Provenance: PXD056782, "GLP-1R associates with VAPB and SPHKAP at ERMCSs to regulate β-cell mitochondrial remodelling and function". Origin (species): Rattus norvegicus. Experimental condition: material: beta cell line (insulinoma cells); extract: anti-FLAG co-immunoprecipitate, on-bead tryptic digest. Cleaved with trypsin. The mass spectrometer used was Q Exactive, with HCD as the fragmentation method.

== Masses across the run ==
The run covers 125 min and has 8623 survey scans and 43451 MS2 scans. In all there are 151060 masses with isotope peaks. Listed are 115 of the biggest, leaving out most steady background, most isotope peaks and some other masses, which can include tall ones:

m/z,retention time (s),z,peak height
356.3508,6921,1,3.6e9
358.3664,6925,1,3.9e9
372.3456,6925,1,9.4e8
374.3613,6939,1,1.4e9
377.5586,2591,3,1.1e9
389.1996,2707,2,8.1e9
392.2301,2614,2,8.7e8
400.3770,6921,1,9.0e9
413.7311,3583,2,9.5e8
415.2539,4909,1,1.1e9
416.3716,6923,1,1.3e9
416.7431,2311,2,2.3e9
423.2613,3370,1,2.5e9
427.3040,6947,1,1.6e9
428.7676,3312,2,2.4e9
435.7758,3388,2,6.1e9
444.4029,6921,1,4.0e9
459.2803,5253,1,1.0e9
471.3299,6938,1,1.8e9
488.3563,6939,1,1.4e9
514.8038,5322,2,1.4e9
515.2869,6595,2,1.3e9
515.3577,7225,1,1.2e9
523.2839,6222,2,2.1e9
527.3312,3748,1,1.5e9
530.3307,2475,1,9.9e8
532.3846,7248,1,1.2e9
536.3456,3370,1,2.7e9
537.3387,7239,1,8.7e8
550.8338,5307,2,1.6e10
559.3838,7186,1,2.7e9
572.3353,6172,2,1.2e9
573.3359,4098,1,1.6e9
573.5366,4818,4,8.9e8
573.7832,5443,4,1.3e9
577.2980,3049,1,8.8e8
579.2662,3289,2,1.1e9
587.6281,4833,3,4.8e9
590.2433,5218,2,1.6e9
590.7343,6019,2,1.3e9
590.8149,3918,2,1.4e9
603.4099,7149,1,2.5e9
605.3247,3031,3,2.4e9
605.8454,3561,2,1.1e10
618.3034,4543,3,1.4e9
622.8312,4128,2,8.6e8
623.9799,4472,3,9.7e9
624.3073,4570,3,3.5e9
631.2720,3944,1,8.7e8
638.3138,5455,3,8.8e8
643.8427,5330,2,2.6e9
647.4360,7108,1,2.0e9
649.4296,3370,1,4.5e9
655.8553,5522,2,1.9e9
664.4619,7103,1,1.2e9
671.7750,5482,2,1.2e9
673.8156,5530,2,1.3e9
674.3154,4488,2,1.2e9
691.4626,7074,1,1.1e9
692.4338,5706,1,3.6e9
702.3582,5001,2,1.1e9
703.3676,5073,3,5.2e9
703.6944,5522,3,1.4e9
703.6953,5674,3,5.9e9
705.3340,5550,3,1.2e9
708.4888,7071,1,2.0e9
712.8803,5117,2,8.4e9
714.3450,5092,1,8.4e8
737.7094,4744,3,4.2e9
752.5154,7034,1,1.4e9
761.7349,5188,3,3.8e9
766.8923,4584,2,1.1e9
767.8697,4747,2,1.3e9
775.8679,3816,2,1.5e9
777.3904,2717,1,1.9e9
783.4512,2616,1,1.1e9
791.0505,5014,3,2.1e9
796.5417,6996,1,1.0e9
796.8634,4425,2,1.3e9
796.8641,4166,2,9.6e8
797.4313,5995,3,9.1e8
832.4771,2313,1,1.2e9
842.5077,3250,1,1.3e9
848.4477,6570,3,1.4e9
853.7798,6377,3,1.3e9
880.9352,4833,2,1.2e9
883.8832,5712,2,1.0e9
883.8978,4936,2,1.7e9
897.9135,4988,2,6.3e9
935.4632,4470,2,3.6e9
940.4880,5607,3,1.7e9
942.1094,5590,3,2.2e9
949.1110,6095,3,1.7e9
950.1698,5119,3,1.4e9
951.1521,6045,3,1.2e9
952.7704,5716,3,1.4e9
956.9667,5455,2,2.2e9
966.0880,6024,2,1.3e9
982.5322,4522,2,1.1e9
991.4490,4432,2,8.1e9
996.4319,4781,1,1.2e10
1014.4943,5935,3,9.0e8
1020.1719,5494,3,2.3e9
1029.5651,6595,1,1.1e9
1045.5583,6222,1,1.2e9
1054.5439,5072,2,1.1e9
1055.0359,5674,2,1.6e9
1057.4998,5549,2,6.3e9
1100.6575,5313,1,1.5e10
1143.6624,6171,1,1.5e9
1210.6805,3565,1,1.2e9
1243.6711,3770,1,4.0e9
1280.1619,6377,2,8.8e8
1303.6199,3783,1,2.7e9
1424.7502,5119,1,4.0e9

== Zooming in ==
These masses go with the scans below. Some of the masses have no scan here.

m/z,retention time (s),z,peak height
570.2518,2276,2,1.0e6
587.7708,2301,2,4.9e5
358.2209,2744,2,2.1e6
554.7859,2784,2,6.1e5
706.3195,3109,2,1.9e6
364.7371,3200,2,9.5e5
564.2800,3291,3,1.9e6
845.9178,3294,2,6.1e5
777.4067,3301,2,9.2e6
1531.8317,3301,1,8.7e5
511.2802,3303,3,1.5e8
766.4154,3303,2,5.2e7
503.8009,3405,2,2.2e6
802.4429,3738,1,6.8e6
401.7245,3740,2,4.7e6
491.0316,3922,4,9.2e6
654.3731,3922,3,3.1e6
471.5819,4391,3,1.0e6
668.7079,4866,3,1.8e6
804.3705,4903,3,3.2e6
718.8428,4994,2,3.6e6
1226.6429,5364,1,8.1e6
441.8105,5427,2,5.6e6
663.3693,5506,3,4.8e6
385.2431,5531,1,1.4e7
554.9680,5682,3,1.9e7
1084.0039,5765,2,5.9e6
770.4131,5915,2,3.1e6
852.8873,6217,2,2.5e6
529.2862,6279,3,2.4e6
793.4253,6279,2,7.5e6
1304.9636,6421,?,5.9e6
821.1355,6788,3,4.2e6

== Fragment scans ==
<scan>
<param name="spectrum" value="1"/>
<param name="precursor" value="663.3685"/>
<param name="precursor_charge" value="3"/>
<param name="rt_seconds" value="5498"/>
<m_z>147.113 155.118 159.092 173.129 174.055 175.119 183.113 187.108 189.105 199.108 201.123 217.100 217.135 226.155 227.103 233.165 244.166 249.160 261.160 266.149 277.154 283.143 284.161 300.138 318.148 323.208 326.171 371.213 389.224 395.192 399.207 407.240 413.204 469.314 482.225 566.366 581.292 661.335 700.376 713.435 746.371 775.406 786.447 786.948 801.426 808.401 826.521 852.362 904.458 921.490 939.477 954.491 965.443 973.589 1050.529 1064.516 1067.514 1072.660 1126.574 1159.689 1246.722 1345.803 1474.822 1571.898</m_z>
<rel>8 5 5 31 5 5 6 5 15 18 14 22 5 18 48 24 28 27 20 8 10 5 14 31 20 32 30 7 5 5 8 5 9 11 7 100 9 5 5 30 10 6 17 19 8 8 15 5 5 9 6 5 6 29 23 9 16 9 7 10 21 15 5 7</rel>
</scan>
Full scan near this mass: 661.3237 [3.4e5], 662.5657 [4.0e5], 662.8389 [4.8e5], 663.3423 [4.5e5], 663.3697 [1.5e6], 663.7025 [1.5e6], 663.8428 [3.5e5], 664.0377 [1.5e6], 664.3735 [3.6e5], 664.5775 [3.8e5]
What each peak is:
566.366  y5
227.103  int. PE
323.208  int. PPK
300.138  b3-H2O
173.129  int. TV-CO
713.435  y6
326.171  int. VPE
973.589  y8
244.166  y2
233.165  int. FI-CO
217.100  b2
1246.722  y11
261.160  int. FI
318.148  b3
786.948  y14^2 iso1
226.155  y2-H2O
199.108  int. PE-CO
786.447  y14^2
189.105  a2
826.521  y7
201.123  int. TV
469.314  y4
1159.689  y10
413.204  int. PEVS
1072.660  y9
921.490  b17^2
147.113  y1
399.207  b4-H2O
1571.898  y14
183.113  int. TV-H2O
1474.822  y13
187.108  int. VS
Hits:
#1 ICTVPEVSSVFIFPPKPK (0.99)

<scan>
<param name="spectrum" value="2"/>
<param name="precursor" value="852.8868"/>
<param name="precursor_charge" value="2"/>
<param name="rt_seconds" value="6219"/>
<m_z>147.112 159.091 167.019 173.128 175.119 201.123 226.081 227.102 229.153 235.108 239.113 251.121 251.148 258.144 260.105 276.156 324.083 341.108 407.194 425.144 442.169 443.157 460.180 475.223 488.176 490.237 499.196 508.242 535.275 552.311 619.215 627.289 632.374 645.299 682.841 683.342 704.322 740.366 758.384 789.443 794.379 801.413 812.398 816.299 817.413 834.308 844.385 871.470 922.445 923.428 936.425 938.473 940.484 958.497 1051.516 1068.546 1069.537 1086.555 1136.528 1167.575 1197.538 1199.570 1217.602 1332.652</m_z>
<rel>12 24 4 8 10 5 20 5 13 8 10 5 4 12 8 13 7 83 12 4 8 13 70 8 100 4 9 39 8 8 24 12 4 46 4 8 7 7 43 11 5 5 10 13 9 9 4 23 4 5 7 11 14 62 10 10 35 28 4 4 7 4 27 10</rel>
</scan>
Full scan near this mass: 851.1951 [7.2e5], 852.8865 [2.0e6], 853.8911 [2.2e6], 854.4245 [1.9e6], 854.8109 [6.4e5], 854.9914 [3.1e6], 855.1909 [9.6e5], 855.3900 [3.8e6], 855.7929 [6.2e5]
What each peak is:
488.176  b4
341.108  b3
460.180  a4
958.497  y8
645.299  y5
758.384  y6
508.242  y4
1069.537  y9-NH3
1086.555  y9
1217.602  y10
619.215  b5
871.470  y7
226.081  b2
940.484  y8-H2O
276.156  y2
816.299  b7-H2O
627.289  y5-H2O
258.144  y2-H2O
147.112  y1
407.194  y3
239.113  int. HT
1068.546  y9-H2O
499.196  int. HTME
834.308  b7
173.128  int. SI-CO
535.275  y9-NH3^2
260.105  int. MQ
324.083  b3-NH3
1197.538  b10
201.123  int. SI
682.841  y11^2
1199.570  y10-H2O
251.148  int. LH
490.237  y4-H2O
844.385  prec-NH3^2
Hits:
#1 (pyro)-QNDFMQSILHTMEK (0.99)

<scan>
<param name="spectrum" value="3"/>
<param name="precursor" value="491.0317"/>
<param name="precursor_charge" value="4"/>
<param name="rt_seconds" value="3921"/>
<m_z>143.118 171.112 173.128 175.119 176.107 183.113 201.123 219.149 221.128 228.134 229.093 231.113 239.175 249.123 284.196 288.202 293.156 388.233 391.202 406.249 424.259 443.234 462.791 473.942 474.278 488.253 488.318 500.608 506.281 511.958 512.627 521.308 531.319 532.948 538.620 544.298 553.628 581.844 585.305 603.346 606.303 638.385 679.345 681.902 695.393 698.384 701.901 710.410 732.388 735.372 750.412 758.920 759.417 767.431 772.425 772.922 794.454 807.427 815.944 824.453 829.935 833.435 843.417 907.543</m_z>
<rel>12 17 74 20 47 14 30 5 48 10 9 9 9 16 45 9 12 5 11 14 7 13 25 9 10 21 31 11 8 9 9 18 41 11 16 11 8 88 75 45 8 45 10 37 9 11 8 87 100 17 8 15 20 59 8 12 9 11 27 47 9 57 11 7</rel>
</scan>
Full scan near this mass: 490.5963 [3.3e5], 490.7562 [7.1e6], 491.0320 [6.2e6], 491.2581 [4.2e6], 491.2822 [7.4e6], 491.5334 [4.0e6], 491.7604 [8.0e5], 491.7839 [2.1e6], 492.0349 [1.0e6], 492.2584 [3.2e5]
What each peak is:
581.844  y10^2
710.410  y13^2
173.128  a2
767.431  y14^2
824.453  y15^2
638.385  y11^2
531.319  y9^2
201.123  b2
815.944  y15-NH3^2
462.791  y8^2
759.417  y14-NH3^2 iso1
175.119  y1
758.920  y14-NH3^2
183.113  b2-H2O
406.249  y7^2
443.234  y4
228.134  int. LN
474.278  y13^3 iso1
511.958  y14^3
695.393  y6-NH3
229.093  int. NN
794.454  y7-NH3
473.942  y13^3
701.901  y13-NH3^2
907.543  y8-NH3
388.233  y10^3
Hits:
#1 LSLNNGSITHLVIRPNGR (0.99)

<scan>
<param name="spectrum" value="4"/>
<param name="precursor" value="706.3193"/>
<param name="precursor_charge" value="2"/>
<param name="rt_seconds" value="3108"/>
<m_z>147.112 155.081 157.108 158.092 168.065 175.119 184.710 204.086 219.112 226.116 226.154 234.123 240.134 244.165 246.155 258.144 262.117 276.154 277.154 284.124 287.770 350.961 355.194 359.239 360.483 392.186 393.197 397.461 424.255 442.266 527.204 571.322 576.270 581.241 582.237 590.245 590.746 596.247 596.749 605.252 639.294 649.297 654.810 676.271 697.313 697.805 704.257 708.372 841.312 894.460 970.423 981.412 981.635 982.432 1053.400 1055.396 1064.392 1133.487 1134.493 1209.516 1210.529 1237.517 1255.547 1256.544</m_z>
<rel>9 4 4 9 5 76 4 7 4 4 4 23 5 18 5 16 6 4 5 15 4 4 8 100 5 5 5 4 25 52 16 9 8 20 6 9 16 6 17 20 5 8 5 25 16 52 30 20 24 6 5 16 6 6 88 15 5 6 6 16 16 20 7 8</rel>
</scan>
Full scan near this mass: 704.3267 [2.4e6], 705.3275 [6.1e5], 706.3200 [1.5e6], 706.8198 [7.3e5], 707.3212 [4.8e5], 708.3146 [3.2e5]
What each peak is:
359.239  y3
1053.400  b8
175.119  y1
697.805  prec-NH3^2
704.257  b5
676.271  a5
841.312  b6
234.123  a2
708.372  y6
1237.517  b10
527.204  b8^2
697.313  prec-H2O^2
158.092  y1-NH3
571.322  y5
649.297  y10^2
1134.493  y9-NH3 iso1
1133.487  y9-NH3
262.117  b2
970.423  y8-NH3
277.154  y5-H2O^2
246.155  y2
157.108  y1-H2O
Hits:
#1 NFYQEHPDLAR, carrying a sodium ion in place of a proton (+21.982 Da) at an undetermined site (0.90)

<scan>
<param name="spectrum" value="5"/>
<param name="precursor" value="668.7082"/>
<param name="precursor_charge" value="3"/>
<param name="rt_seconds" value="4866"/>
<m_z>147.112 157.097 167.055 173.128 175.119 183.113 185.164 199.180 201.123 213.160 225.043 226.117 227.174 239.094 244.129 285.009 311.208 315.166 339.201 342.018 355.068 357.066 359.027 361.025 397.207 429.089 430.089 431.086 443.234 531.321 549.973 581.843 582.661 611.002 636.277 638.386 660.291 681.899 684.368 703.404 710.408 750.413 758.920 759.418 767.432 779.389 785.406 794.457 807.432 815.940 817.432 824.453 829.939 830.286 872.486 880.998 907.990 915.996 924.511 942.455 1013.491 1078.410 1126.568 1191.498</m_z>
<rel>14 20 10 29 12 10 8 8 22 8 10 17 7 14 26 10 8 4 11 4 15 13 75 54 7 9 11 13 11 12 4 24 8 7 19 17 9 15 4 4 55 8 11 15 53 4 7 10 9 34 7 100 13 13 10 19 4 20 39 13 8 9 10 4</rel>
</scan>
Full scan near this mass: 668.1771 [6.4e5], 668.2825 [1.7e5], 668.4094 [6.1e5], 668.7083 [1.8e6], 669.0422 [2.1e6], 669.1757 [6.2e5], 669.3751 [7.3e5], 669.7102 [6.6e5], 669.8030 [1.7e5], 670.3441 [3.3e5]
Against scan 3, the neutral mass is about 43.01 Da heavier. Recurring here: scan 3's y1, y4, y9^2, y10^2, y11^2, y13^2, y14^2 and y15^2. Shifted by that mass: that scan's b2 to 244.129.
What each peak is:
824.453  y15^2
710.408  y13^2
767.432  y14^2
924.511  y17^2
815.940  y15-NH3^2
173.128  int. SL-CO
244.129  b2
581.843  y10^2
201.123  int. SL
157.097  b1
915.996  y17-NH3^2
880.998  y16^2
638.386  y11^2
226.117  b2-H2O
681.899  y12^2
759.418  y14-NH3^2 iso1
175.119  y1
531.321  y9^2
758.920  y14-NH3^2
443.234  y4
339.201  b3-H2O
183.113  int. SL-H2O
872.486  y16-NH3^2
794.457  y7-NH3
213.160  int. LV
185.164  int. LV-CO
549.973  y15^3
315.166  int. SLN
Hits:
#1 (carb)-LSLNNGSITHLVIRPNGR (0.85)

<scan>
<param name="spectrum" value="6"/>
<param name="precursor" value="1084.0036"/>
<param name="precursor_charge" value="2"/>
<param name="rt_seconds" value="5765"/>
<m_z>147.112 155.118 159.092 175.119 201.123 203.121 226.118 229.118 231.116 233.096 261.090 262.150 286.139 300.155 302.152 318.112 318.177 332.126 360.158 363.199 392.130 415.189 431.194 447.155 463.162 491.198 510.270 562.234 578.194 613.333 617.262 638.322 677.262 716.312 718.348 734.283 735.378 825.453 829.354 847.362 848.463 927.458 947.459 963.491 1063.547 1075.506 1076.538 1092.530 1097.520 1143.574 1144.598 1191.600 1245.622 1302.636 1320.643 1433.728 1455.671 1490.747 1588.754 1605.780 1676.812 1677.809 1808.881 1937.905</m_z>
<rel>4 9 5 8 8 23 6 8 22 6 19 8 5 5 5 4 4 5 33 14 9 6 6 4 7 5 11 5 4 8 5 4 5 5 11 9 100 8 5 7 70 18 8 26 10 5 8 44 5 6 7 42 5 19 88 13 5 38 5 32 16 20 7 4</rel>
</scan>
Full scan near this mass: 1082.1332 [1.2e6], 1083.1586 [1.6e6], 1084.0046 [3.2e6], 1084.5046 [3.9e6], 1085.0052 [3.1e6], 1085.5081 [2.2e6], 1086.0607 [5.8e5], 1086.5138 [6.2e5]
What each peak is:
735.378  y6
1320.643  y11
848.463  y7
1092.530  y9
1191.600  y10
1490.747  y13
360.158  b3
1605.780  y14
963.491  y8
203.121  a2
231.116  b2
1677.809  y15 iso1
1302.636  y11-H2O
261.090  int. ME
1676.812  y15
363.199  y3
1433.728  y12
718.348  y6-NH3
510.270  y4
392.130  int. MEM
734.283  b7
229.118  int. EV
175.119  y1
201.123  int. EV-CO
262.150  y2
847.362  b8
226.118  int. PQ
233.096  int. ME-CO
491.198  b4
300.155  int. GIE
286.139  int. DGI
1588.754  y14-NH3
332.126  int. EMA
829.354  b8-H2O
677.262  b6
562.234  b5
638.322  y5
318.112  int. MAD
447.155  int. EMAD
Hits:
#1 VMEMADGIEVEDLPQFTSR (0.99)

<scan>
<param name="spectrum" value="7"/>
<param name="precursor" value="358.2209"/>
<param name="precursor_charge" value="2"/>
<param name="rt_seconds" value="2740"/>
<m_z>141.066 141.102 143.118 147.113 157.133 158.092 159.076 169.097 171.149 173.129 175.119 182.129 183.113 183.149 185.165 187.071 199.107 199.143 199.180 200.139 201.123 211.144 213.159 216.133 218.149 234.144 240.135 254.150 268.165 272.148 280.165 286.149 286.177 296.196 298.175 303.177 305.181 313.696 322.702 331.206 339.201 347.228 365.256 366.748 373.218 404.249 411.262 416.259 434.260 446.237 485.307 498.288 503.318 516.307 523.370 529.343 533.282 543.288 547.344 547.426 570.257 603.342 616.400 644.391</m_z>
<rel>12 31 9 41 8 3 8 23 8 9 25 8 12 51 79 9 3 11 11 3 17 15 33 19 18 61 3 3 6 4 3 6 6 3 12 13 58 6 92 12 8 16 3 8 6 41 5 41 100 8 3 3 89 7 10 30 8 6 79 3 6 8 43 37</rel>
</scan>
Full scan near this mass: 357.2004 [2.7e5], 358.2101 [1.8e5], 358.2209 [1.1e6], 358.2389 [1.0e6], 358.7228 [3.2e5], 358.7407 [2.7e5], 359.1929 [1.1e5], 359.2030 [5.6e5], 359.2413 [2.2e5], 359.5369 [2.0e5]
What each peak is:
434.260  y4
322.702  y6^2
547.344  y5
234.144  y2
183.149  int. PI-CO
147.113  y1
644.391  y6
141.102  a2
169.097  b2
216.133  y2-H2O
201.123  int. IS
347.228  y3
211.144  int. PI
183.113  int. IS-H2O
298.175  int. PIS
173.129  int. IS-CO
313.696  y6-H2O^2
411.262  int. PISL
280.165  int. PIS-H2O
498.288  int. PISLS
Hits:
#1 APISLSK (0.95)
#2 APLSISK (0.05)
Leucine and isoleucine cannot be told apart here.

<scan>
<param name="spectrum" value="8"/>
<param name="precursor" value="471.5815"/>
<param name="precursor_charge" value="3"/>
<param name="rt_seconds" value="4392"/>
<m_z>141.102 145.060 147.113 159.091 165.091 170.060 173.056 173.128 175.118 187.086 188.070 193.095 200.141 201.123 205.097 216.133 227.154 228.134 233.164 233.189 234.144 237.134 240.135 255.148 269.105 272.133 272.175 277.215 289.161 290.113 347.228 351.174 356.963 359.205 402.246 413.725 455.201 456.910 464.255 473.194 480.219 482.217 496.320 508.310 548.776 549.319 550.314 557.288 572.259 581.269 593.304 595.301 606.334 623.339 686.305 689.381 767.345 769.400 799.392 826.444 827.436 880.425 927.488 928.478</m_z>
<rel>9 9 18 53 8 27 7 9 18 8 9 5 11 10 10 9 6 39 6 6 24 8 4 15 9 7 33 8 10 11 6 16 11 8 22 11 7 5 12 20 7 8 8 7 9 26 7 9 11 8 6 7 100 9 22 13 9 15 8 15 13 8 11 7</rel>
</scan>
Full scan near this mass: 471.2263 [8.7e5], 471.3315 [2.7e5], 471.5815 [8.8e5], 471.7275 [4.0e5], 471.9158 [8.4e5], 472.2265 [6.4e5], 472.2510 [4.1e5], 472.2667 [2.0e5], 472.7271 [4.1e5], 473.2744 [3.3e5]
What each peak is:
159.091  immonium W
272.175  a2
234.144  y2
147.113  y1
826.444  y7
689.381  y6
413.725  y7^2
927.488  y8
557.288  y9^2
548.776  y9-NH3^2
216.133  y2-H2O
480.219  int. HDNI
347.228  y3
Hits:
#1 WIWTHDNIISK (0.99)

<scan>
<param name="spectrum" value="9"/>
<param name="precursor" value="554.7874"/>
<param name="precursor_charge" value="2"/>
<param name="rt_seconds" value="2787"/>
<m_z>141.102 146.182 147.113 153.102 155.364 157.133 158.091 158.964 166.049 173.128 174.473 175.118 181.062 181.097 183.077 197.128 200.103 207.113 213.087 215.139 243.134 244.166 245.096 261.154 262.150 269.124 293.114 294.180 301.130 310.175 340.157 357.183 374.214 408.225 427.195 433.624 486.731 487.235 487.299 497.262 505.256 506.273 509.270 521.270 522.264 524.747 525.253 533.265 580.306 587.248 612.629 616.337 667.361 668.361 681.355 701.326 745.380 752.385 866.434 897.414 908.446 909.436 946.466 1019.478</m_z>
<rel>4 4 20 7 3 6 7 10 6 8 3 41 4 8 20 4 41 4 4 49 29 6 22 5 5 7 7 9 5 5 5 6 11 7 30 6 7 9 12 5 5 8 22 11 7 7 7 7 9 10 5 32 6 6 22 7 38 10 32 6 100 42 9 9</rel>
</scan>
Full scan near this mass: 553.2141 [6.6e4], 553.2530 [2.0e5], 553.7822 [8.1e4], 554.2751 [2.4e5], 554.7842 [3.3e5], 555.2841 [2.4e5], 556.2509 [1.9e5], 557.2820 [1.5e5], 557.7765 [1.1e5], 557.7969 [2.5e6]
What each peak is:
215.139  a2
866.434  y8
243.134  b2
681.355  y6
509.270  y4
147.113  y1
752.385  y7
580.306  y5
294.180  y2
408.225  y3
Hits:
#1 LENATATNFK (0.99)
Another precursor seems to contribute: AQYEEIAQR [z=2] - y1 175.118, b2 200.103, y3 374.214, y4 487.299, y5 616.337, y6 745.380, y7 908.446

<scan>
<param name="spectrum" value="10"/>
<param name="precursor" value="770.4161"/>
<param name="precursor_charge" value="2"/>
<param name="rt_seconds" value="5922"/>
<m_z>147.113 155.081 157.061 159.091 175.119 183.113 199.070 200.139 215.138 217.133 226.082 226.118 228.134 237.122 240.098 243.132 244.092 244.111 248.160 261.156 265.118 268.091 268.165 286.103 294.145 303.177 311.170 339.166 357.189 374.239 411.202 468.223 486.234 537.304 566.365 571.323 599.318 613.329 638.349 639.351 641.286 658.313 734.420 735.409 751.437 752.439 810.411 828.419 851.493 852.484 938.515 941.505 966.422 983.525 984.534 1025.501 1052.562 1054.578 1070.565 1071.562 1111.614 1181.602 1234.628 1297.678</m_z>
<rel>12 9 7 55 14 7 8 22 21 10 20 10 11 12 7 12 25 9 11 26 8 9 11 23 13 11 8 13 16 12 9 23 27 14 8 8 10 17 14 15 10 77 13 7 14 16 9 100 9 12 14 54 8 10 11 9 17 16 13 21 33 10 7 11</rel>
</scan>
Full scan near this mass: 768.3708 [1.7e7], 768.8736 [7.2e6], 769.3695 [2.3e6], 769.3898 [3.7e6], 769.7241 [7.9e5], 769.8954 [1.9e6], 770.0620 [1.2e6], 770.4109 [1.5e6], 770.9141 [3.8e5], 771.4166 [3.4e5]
What each peak is:
828.419  y7
658.313  y5
159.091  immonium W
941.505  y8
1111.614  y10
486.234  b4
468.223  b4-H2O
215.138  a2
1054.578  y9
357.189  int. IWG
175.119  y1
243.132  b2
303.177  y2
1297.678  y11
268.165  int. GIP
641.286  y5-NH3
599.318  b5
411.202  b3-H2O
810.411  y7-H2O
571.323  a5
Hits:
#1 EIWGLIGIPEEQR (0.90)

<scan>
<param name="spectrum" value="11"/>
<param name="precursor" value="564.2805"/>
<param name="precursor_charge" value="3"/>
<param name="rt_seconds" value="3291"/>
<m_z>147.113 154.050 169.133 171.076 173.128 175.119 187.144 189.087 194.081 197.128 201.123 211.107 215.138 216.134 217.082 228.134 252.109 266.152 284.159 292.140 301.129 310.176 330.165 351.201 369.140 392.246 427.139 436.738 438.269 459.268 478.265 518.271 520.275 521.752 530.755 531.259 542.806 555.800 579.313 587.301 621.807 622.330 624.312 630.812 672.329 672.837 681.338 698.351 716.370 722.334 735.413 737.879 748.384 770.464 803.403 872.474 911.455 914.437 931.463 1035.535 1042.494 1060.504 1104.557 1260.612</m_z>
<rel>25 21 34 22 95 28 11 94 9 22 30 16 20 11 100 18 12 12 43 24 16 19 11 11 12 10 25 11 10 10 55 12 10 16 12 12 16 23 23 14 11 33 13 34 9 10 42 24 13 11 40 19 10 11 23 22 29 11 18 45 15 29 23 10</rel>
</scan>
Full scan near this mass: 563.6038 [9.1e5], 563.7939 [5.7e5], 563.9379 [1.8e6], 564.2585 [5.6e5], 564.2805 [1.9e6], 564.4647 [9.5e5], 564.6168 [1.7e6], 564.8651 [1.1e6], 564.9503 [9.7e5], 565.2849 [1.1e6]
What each peak is:
217.082  b2
173.128  int. SI-CO
189.087  a2
478.265  y4
681.338  y12^2
630.812  y11^2
201.123  int. SI
1060.504  y9
147.113  y1
579.313  y5
803.403  y7
197.128  int. LT-H2O
215.138  int. LT
737.879  y13^2
310.176  y2
931.463  y8
521.752  y9-H2O^2
1042.494  y9-H2O
587.301  y10^2
716.370  y6
531.259  y9^2 iso1
530.755  y9^2
330.165  b3
187.144  int. LT-CO
621.807  y11-H2O^2
914.437  y8-NH3
672.837  y12-H2O^2 iso1
1260.612  y11
672.329  y12-H2O^2
Hits:
#1 SELTSIEQSHTPAYK (0.99)

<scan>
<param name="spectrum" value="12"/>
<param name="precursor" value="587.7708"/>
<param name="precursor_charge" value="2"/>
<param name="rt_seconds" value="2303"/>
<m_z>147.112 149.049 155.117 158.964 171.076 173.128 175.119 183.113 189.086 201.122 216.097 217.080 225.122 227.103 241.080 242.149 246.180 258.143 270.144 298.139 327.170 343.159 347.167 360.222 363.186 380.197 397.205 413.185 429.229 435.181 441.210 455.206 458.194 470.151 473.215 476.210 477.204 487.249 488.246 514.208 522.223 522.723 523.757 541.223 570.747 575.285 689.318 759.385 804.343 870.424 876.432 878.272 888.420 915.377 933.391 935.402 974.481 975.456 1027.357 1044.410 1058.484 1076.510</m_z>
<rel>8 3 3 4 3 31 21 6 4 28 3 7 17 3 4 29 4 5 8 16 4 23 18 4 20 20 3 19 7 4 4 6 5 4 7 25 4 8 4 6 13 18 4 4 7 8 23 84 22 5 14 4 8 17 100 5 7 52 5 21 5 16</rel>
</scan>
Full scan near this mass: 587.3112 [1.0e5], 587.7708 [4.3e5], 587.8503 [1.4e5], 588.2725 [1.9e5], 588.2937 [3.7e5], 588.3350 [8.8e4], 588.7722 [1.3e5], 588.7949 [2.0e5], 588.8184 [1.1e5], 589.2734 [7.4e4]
What each peak is:
933.391  y8
242.149  b2
476.210  y4
343.159  int. NVE
689.318  y6
804.343  y7
1044.410  y9-NH3
175.119  y1
522.723  y9-NH3^2
347.167  y3
915.377  y8-H2O
225.122  b2-NH3
522.223  y9-H2O^2
575.285  y5
458.194  y4-H2O
Hits:
#1 LQEDNVEGDR (0.99)

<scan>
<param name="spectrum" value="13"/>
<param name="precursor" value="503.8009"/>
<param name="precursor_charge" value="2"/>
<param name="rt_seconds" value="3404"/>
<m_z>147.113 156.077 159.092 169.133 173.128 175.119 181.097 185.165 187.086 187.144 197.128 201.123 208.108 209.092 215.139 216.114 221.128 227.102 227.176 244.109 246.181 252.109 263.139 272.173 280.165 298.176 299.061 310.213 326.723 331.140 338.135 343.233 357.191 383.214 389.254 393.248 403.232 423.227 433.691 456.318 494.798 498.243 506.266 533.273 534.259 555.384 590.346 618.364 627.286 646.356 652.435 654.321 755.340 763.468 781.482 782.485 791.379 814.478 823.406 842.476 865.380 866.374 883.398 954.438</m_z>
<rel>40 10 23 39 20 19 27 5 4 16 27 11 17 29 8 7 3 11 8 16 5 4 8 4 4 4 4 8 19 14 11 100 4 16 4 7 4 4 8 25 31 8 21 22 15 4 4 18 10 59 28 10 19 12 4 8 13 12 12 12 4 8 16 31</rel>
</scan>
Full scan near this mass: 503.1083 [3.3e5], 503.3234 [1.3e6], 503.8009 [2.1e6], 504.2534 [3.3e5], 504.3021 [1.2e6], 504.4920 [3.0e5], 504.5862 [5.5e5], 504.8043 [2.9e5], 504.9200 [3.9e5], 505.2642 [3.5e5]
What each peak is:
343.233  y3
646.356  b6-H2O
147.113  y1
169.133  int. PV-CO
494.798  prec-H2O^2
209.092  b2-NH3
652.435  y6
197.128  int. PV
456.318  y4
533.273  b5-H2O
326.723  y6^2
208.108  b2-H2O
534.259  b5-NH3
763.468  y7-H2O
842.476  b8-H2O
338.135  b3-NH3
227.102  int. PE
310.213  int. PVI
246.181  y2
781.482  y7
555.384  y5
Hits:
#1 QPEPVIPVK (0.99)

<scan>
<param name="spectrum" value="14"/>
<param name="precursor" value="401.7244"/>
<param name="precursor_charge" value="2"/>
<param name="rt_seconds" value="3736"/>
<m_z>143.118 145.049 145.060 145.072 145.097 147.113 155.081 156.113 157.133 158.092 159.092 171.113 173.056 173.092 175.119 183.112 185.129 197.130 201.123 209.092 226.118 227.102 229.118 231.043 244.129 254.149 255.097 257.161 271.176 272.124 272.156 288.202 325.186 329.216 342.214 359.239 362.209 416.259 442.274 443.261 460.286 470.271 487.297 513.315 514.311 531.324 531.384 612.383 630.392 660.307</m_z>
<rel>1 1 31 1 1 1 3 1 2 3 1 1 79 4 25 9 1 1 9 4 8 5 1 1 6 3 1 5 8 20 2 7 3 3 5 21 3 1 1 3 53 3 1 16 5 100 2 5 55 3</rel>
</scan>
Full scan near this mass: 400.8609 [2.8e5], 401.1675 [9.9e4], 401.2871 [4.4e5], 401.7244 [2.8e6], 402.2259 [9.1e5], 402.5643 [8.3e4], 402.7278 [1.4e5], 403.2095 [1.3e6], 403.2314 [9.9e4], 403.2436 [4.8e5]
What each peak is:
531.324  y5
173.056  b1
630.392  y6
460.286  y4
145.060  a1
175.119  y1
359.239  y3
272.124  b2
513.315  y5-H2O
271.176  y2-NH3
288.202  y2
244.129  a2
612.383  y6-H2O
342.214  y3-NH3
257.161  y5-H2O^2
173.092  int. AT
443.261  y4-NH3
158.092  y1-NH3
155.081  int. AT-H2O
157.133  int. AI-CO
145.097  int. AT-CO
171.113  int. VA
185.129  int. AI
442.274  y4-H2O
143.118  int. VA-CO
Hits:
#1 (carb)-EVATAIR (0.90)

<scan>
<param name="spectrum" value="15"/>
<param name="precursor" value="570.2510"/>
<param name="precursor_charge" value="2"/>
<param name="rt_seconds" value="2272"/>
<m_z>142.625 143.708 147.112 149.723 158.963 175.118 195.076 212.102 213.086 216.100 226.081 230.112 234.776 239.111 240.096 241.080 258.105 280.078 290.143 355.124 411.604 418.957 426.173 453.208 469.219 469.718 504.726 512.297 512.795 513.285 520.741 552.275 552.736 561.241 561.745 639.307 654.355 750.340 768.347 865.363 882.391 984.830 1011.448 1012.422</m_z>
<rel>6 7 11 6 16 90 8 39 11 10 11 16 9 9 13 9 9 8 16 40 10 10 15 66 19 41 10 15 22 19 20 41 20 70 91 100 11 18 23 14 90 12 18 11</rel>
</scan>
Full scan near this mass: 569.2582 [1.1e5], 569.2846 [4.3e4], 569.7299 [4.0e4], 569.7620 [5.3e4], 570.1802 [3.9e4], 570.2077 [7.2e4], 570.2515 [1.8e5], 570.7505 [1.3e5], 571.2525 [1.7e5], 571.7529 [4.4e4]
What each peak is:
639.307  y5
561.745  prec-H2O^2 iso1
175.118  y1
882.391  y7
561.241  prec-H2O^2
453.208  y3
552.275  y4
355.124  b3-NH3
768.347  y6
750.340  y6-H2O
230.112  a2
290.143  y2
865.363  y7-NH3
240.096  b2-H2O
258.105  b2
241.080  b2-NH3
Hits:
#1 QENESVYDR (0.99)

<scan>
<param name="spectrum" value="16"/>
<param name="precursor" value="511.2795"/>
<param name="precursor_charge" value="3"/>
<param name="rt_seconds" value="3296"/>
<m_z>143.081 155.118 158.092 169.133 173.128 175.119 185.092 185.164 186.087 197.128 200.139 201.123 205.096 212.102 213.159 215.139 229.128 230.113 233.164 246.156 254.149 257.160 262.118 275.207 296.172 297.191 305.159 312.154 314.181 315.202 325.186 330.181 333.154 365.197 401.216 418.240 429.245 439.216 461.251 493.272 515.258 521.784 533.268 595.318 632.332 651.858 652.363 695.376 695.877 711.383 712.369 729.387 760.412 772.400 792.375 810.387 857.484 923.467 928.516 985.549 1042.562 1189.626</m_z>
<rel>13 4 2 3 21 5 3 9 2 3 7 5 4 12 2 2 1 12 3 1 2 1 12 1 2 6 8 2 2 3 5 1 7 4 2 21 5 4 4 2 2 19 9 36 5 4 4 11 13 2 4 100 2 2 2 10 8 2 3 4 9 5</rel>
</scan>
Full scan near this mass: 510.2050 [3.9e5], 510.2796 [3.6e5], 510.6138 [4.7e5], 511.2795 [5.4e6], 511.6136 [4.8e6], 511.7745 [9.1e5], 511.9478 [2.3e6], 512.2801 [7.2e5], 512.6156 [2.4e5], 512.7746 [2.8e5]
What each peak is:
729.387  y7
595.318  y12^2
418.240  y4
173.128  int. SI-CO
521.784  y11^2
143.081  b2
695.877  y14^2 iso1
262.118  int. FGG
230.113  b3
212.102  b3-H2O
695.376  y14^2
533.268  y5
1042.562  y11
857.484  y8
333.154  int. FGGA
200.139  int. AK
297.191  int. AKP
429.245  y8^2
1189.626  y12
632.332  y6
175.119  y1
201.123  int. SI
325.186  b4-H2O
652.363  y13^2 iso1
365.197  y7^2
651.858  y13^2
985.549  y10
205.096  int. FG
197.128  int. PV
169.133  int. PV-CO
928.516  y9
186.087  int. GGA
312.154  int. PVD
158.092  y1-NH3
493.272  y10^2
515.258  y5-H2O
401.216  y4-NH3
711.383  y7-H2O
314.181  int. GGAK
229.128  y2-NH3
246.156  y2
257.160  int. GAK
Hits:
#1 AASIFGGAKPVDTAAR (0.99)

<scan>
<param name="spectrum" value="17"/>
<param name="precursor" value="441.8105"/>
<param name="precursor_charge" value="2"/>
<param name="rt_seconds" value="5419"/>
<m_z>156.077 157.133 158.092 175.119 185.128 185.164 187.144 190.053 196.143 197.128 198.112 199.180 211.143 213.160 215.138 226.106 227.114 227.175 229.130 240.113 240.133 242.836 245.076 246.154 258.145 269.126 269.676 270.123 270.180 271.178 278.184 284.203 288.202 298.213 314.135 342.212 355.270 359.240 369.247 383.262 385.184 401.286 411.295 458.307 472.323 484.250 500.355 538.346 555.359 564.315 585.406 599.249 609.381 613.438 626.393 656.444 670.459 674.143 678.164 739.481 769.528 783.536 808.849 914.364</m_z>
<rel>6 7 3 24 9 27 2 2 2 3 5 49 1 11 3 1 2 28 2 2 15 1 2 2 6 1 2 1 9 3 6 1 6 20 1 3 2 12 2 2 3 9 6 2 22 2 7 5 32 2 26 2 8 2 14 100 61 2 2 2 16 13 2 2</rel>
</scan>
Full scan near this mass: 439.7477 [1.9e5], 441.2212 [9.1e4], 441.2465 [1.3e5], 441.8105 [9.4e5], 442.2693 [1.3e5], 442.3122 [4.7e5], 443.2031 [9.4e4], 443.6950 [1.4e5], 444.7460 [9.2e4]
What each peak is:
656.444  y6
199.180  a2
227.175  b2
585.406  y5
175.119  y1
472.323  y4
298.213  b3
769.528  y7
359.240  y3
185.128  int. LA
157.133  int. LA-CO
411.295  b4
342.212  y3-NH3
158.092  y1-NH3
229.130  y2-NH3
246.154  y2
Hits:
#1 LLALLLAR (0.90)
#2 ILAILIAR (0.10)
Leucine and isoleucine cannot be told apart here.

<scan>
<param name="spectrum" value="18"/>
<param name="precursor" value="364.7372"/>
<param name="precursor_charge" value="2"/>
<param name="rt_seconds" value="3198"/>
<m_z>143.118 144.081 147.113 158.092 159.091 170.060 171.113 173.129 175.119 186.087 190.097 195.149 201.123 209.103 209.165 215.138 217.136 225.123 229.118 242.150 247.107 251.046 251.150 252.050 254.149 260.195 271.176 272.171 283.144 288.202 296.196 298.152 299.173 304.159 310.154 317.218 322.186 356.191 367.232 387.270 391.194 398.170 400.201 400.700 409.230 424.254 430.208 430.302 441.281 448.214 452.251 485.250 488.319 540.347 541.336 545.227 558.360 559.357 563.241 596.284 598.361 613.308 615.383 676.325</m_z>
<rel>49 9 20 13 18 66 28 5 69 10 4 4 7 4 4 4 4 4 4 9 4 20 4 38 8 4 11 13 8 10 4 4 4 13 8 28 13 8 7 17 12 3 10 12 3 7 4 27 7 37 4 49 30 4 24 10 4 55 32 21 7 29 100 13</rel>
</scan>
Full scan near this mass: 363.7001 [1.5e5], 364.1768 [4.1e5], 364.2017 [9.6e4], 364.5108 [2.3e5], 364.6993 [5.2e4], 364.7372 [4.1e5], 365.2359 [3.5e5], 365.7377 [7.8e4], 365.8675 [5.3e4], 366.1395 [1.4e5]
What each peak is:
615.383  y6
143.118  a2
171.113  b2
317.218  y3
430.302  y4
541.336  y5-NH3
147.113  y1
271.176  a3
356.191  int. GQLG
598.361  y6-NH3
260.195  y2
558.360  y5
299.173  b3
452.251  b5-NH3
Hits:
#1 LGQLGLK (0.99)

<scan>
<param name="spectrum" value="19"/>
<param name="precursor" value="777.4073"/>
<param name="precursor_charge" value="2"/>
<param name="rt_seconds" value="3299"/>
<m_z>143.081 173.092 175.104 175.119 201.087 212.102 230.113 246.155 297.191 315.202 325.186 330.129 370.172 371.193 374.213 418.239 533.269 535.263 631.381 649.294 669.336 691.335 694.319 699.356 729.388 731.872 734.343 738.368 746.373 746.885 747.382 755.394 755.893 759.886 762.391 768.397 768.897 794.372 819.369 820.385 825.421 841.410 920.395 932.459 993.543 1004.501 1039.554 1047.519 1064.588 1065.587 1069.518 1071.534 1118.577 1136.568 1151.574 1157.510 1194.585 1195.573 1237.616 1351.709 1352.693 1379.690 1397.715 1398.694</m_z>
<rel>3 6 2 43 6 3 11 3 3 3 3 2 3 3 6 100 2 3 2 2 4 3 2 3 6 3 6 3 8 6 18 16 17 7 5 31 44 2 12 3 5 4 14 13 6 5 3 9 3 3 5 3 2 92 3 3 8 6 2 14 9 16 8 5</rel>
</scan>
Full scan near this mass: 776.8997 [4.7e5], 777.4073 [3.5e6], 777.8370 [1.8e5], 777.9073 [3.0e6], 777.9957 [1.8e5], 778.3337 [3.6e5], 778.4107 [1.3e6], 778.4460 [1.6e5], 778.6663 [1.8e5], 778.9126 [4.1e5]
What each peak is: -
Hits: unidentified

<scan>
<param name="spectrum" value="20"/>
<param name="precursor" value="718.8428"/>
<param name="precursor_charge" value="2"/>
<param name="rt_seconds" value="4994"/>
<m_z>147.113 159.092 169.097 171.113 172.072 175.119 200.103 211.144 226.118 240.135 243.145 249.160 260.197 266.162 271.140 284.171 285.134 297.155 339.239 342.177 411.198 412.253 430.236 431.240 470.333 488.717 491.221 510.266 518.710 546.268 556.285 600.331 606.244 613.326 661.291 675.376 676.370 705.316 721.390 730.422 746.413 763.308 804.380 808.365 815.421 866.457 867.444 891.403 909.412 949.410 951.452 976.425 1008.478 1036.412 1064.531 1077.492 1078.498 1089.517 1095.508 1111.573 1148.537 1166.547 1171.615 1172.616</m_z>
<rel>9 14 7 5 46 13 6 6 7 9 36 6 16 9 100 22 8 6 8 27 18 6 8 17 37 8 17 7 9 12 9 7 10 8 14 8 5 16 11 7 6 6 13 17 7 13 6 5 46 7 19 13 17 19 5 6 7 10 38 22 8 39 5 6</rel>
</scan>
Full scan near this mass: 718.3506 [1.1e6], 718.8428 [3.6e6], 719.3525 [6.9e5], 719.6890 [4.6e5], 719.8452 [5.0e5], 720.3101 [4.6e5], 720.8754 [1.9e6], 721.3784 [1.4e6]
What each peak is:
271.140  b3
172.072  b2
909.412  y7
1166.547  y10
1095.508  y9
243.145  a3
342.177  b4
284.171  y2
411.198  b5-H2O
808.365  y6
431.240  y3
1008.478  y8
661.291  y5
546.268  y4
266.162  y2-H2O
147.113  y1
1148.537  y10-H2O
285.134  int. FH
1078.498  y9-H2O iso1
510.266  b6-H2O
1077.492  y9-H2O
171.113  int. AV
891.403  y7-H2O
Hits:
#1 (carb)-GAVASVTFDDFHK (0.85)

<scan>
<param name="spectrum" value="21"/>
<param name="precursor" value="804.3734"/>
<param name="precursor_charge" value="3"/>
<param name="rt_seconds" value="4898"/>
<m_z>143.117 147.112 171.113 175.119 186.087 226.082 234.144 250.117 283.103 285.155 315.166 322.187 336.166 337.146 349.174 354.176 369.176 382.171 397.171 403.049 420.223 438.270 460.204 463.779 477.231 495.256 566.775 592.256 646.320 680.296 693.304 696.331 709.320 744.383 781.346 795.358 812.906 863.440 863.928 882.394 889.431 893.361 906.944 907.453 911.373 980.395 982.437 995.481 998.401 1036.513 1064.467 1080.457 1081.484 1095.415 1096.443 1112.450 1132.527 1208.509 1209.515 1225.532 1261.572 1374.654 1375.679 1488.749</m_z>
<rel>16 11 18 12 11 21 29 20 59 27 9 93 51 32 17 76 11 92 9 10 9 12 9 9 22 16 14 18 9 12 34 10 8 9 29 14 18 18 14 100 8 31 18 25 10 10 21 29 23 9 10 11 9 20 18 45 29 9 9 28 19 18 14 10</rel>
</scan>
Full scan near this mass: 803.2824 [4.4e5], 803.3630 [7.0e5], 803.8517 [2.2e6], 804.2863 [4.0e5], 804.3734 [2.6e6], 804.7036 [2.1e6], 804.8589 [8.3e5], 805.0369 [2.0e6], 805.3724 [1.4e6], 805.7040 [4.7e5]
What each peak is:
882.394  y7
322.187  y2
382.171  y6-H2O^2
995.481  y8
1132.527  y9
781.346  y6
285.155  b3
907.453  y15^2 iso1
982.437  y16^2
1261.572  y10
171.113  b2
906.944  y15^2
812.906  y13^2
863.440  y14^2
1374.654  y11
143.117  a2
566.775  y9^2
175.119  y1
680.296  y5
186.087  int. AN
744.383  y12^2
Hits:
#1 VANYC(triox)STHLLEHITTNEDFR (0.90)

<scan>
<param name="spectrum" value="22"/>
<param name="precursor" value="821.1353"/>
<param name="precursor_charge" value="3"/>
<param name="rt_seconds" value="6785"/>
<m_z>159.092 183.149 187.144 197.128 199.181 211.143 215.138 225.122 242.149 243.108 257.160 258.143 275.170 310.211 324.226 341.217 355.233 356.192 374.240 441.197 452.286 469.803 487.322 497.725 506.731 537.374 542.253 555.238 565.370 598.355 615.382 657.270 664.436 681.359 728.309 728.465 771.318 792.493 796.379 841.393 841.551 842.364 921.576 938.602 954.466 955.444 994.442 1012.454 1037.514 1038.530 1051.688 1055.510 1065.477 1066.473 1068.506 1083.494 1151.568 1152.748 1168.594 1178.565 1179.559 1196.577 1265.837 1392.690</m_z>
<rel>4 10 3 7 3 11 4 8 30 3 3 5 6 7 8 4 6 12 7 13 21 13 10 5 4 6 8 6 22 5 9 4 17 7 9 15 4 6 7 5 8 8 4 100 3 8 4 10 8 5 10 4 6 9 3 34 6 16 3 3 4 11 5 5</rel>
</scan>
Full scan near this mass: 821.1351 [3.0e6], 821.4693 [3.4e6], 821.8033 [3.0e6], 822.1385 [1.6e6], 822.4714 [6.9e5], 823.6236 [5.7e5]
What each peak is:
938.602  y8
1083.494  b10
242.149  b2
565.370  int. PLLQL
452.286  int. PLLQ
664.436  int. PLLQLV
1152.748  y10
728.465  y6
441.197  int. PDLD
469.803  y8^2
356.192  b3
1196.577  b11
211.143  int. LP
183.149  int. LP-CO
487.322  y4
1051.688  y9
1012.454  b9
615.382  y5
1066.473  b10-NH3
324.226  int. LPL
841.551  y7
225.122  b2-NH3
197.128  int. LT-H2O
796.379  b7
681.359  b6
374.240  y3
275.170  y2
1065.477  b10-H2O
355.233  int. LLQ
258.143  y2-NH3
1392.690  b13-H2O
598.355  y5-NH3
341.217  int. QLV
1179.559  b11-NH3
657.270  int. PDLDSE
994.442  b9-H2O
215.138  int. LT
921.576  y8-NH3
1178.565  b11-H2O
257.160  y2-H2O
187.144  int. LT-CO
243.108  int. QN
Hits:
#1 LQNPDLDSEALLTLPLLQLVQK (0.99)

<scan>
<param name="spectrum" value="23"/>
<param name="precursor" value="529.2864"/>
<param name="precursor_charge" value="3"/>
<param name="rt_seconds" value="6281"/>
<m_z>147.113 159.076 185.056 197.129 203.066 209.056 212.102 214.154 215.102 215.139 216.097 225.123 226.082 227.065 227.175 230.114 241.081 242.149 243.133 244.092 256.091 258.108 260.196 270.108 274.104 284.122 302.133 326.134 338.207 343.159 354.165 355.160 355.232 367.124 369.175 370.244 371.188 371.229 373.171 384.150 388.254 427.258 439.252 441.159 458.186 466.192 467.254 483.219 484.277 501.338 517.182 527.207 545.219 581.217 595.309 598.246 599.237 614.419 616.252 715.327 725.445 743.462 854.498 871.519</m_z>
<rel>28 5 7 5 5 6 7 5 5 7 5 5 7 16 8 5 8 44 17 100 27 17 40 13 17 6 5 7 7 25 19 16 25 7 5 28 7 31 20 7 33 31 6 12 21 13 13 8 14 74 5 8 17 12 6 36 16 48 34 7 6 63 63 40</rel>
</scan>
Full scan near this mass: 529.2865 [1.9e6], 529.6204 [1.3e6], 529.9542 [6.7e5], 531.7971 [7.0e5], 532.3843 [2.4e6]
What each peak is:
244.092  b2
501.338  y4
743.462  y6
854.498  y7-NH3
614.419  y5
242.149  int. LQ
260.196  y2
871.519  y7
598.246  b6-H2O
616.252  b6
388.254  y3
427.258  y7-H2O^2
371.229  y3-NH3
370.244  y3-H2O
147.113  y1
256.091  int. DSA-H2O
343.159  b3
355.232  int. LLQ
458.186  b4
373.171  int. VDSA
243.133  int. EL
274.104  int. DSA
258.108  int. QE
545.219  b5
227.065  b2-NH3
484.277  int. QELL
441.159  b4-NH3
227.175  int. LL
527.207  b5-H2O
326.134  b3-NH3
185.056  int. DS-H2O
226.082  b2-H2O
371.188  int. QEL
715.327  b7
215.139  int. EL-CO
725.445  y6-H2O
284.122  int. VDS-H2O
215.102  int. VD
216.097  a2
159.076  int. SA
225.123  int. EL-H2O
302.133  int. VDS
203.066  int. DS
230.114  int. QE-CO
214.154  int. LQ-CO
Hits:
#1 DQVDSAVQELLQLK (0.99)

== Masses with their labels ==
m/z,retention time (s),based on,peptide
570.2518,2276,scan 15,QENESVYDR
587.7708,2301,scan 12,LQEDNVEGDR
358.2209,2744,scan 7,APISLSK
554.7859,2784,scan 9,LENATATNFK
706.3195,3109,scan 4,NFYQEHPDLAR with a sodium ion in place of a proton (+21.982 Da) (unlocalised)
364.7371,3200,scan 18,LGQLGLK
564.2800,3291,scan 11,SELTSIEQSHTPAYK
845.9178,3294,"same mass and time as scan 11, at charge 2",SELTSIEQSHTPAYK
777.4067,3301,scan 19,not assigned
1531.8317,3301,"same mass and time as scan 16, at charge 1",AASIFGGAKPVDTAAR
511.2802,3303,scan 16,AASIFGGAKPVDTAAR
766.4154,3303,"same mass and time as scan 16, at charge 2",AASIFGGAKPVDTAAR
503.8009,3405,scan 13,QPEPVIPVK
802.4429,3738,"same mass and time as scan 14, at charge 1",(carb)-EVATAIR
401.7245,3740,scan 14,(carb)-EVATAIR
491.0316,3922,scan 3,LSLNNGSITHLVIRPNGR
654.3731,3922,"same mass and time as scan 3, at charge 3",LSLNNGSITHLVIRPNGR
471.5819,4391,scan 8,WIWTHDNIISK
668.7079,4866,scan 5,(carb)-LSLNNGSITHLVIRPNGR
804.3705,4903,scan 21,VANYC(triox)STHLLEHITTNEDFR
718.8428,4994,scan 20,(carb)-GAVASVTFDDFHK
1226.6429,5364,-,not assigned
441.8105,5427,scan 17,LLALLLAR
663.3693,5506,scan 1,ICTVPEVSSVFIFPPKPK
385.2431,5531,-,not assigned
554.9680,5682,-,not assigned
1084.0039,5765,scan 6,VMEMADGIEVEDLPQFTSR
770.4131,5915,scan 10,EIWGLIGIPEEQR
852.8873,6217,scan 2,(pyro)-QNDFMQSILHTMEK
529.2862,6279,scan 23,DQVDSAVQELLQLK
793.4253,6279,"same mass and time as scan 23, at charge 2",DQVDSAVQELLQLK
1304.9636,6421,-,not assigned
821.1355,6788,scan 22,LQNPDLDSEALLTLPLLQLVQK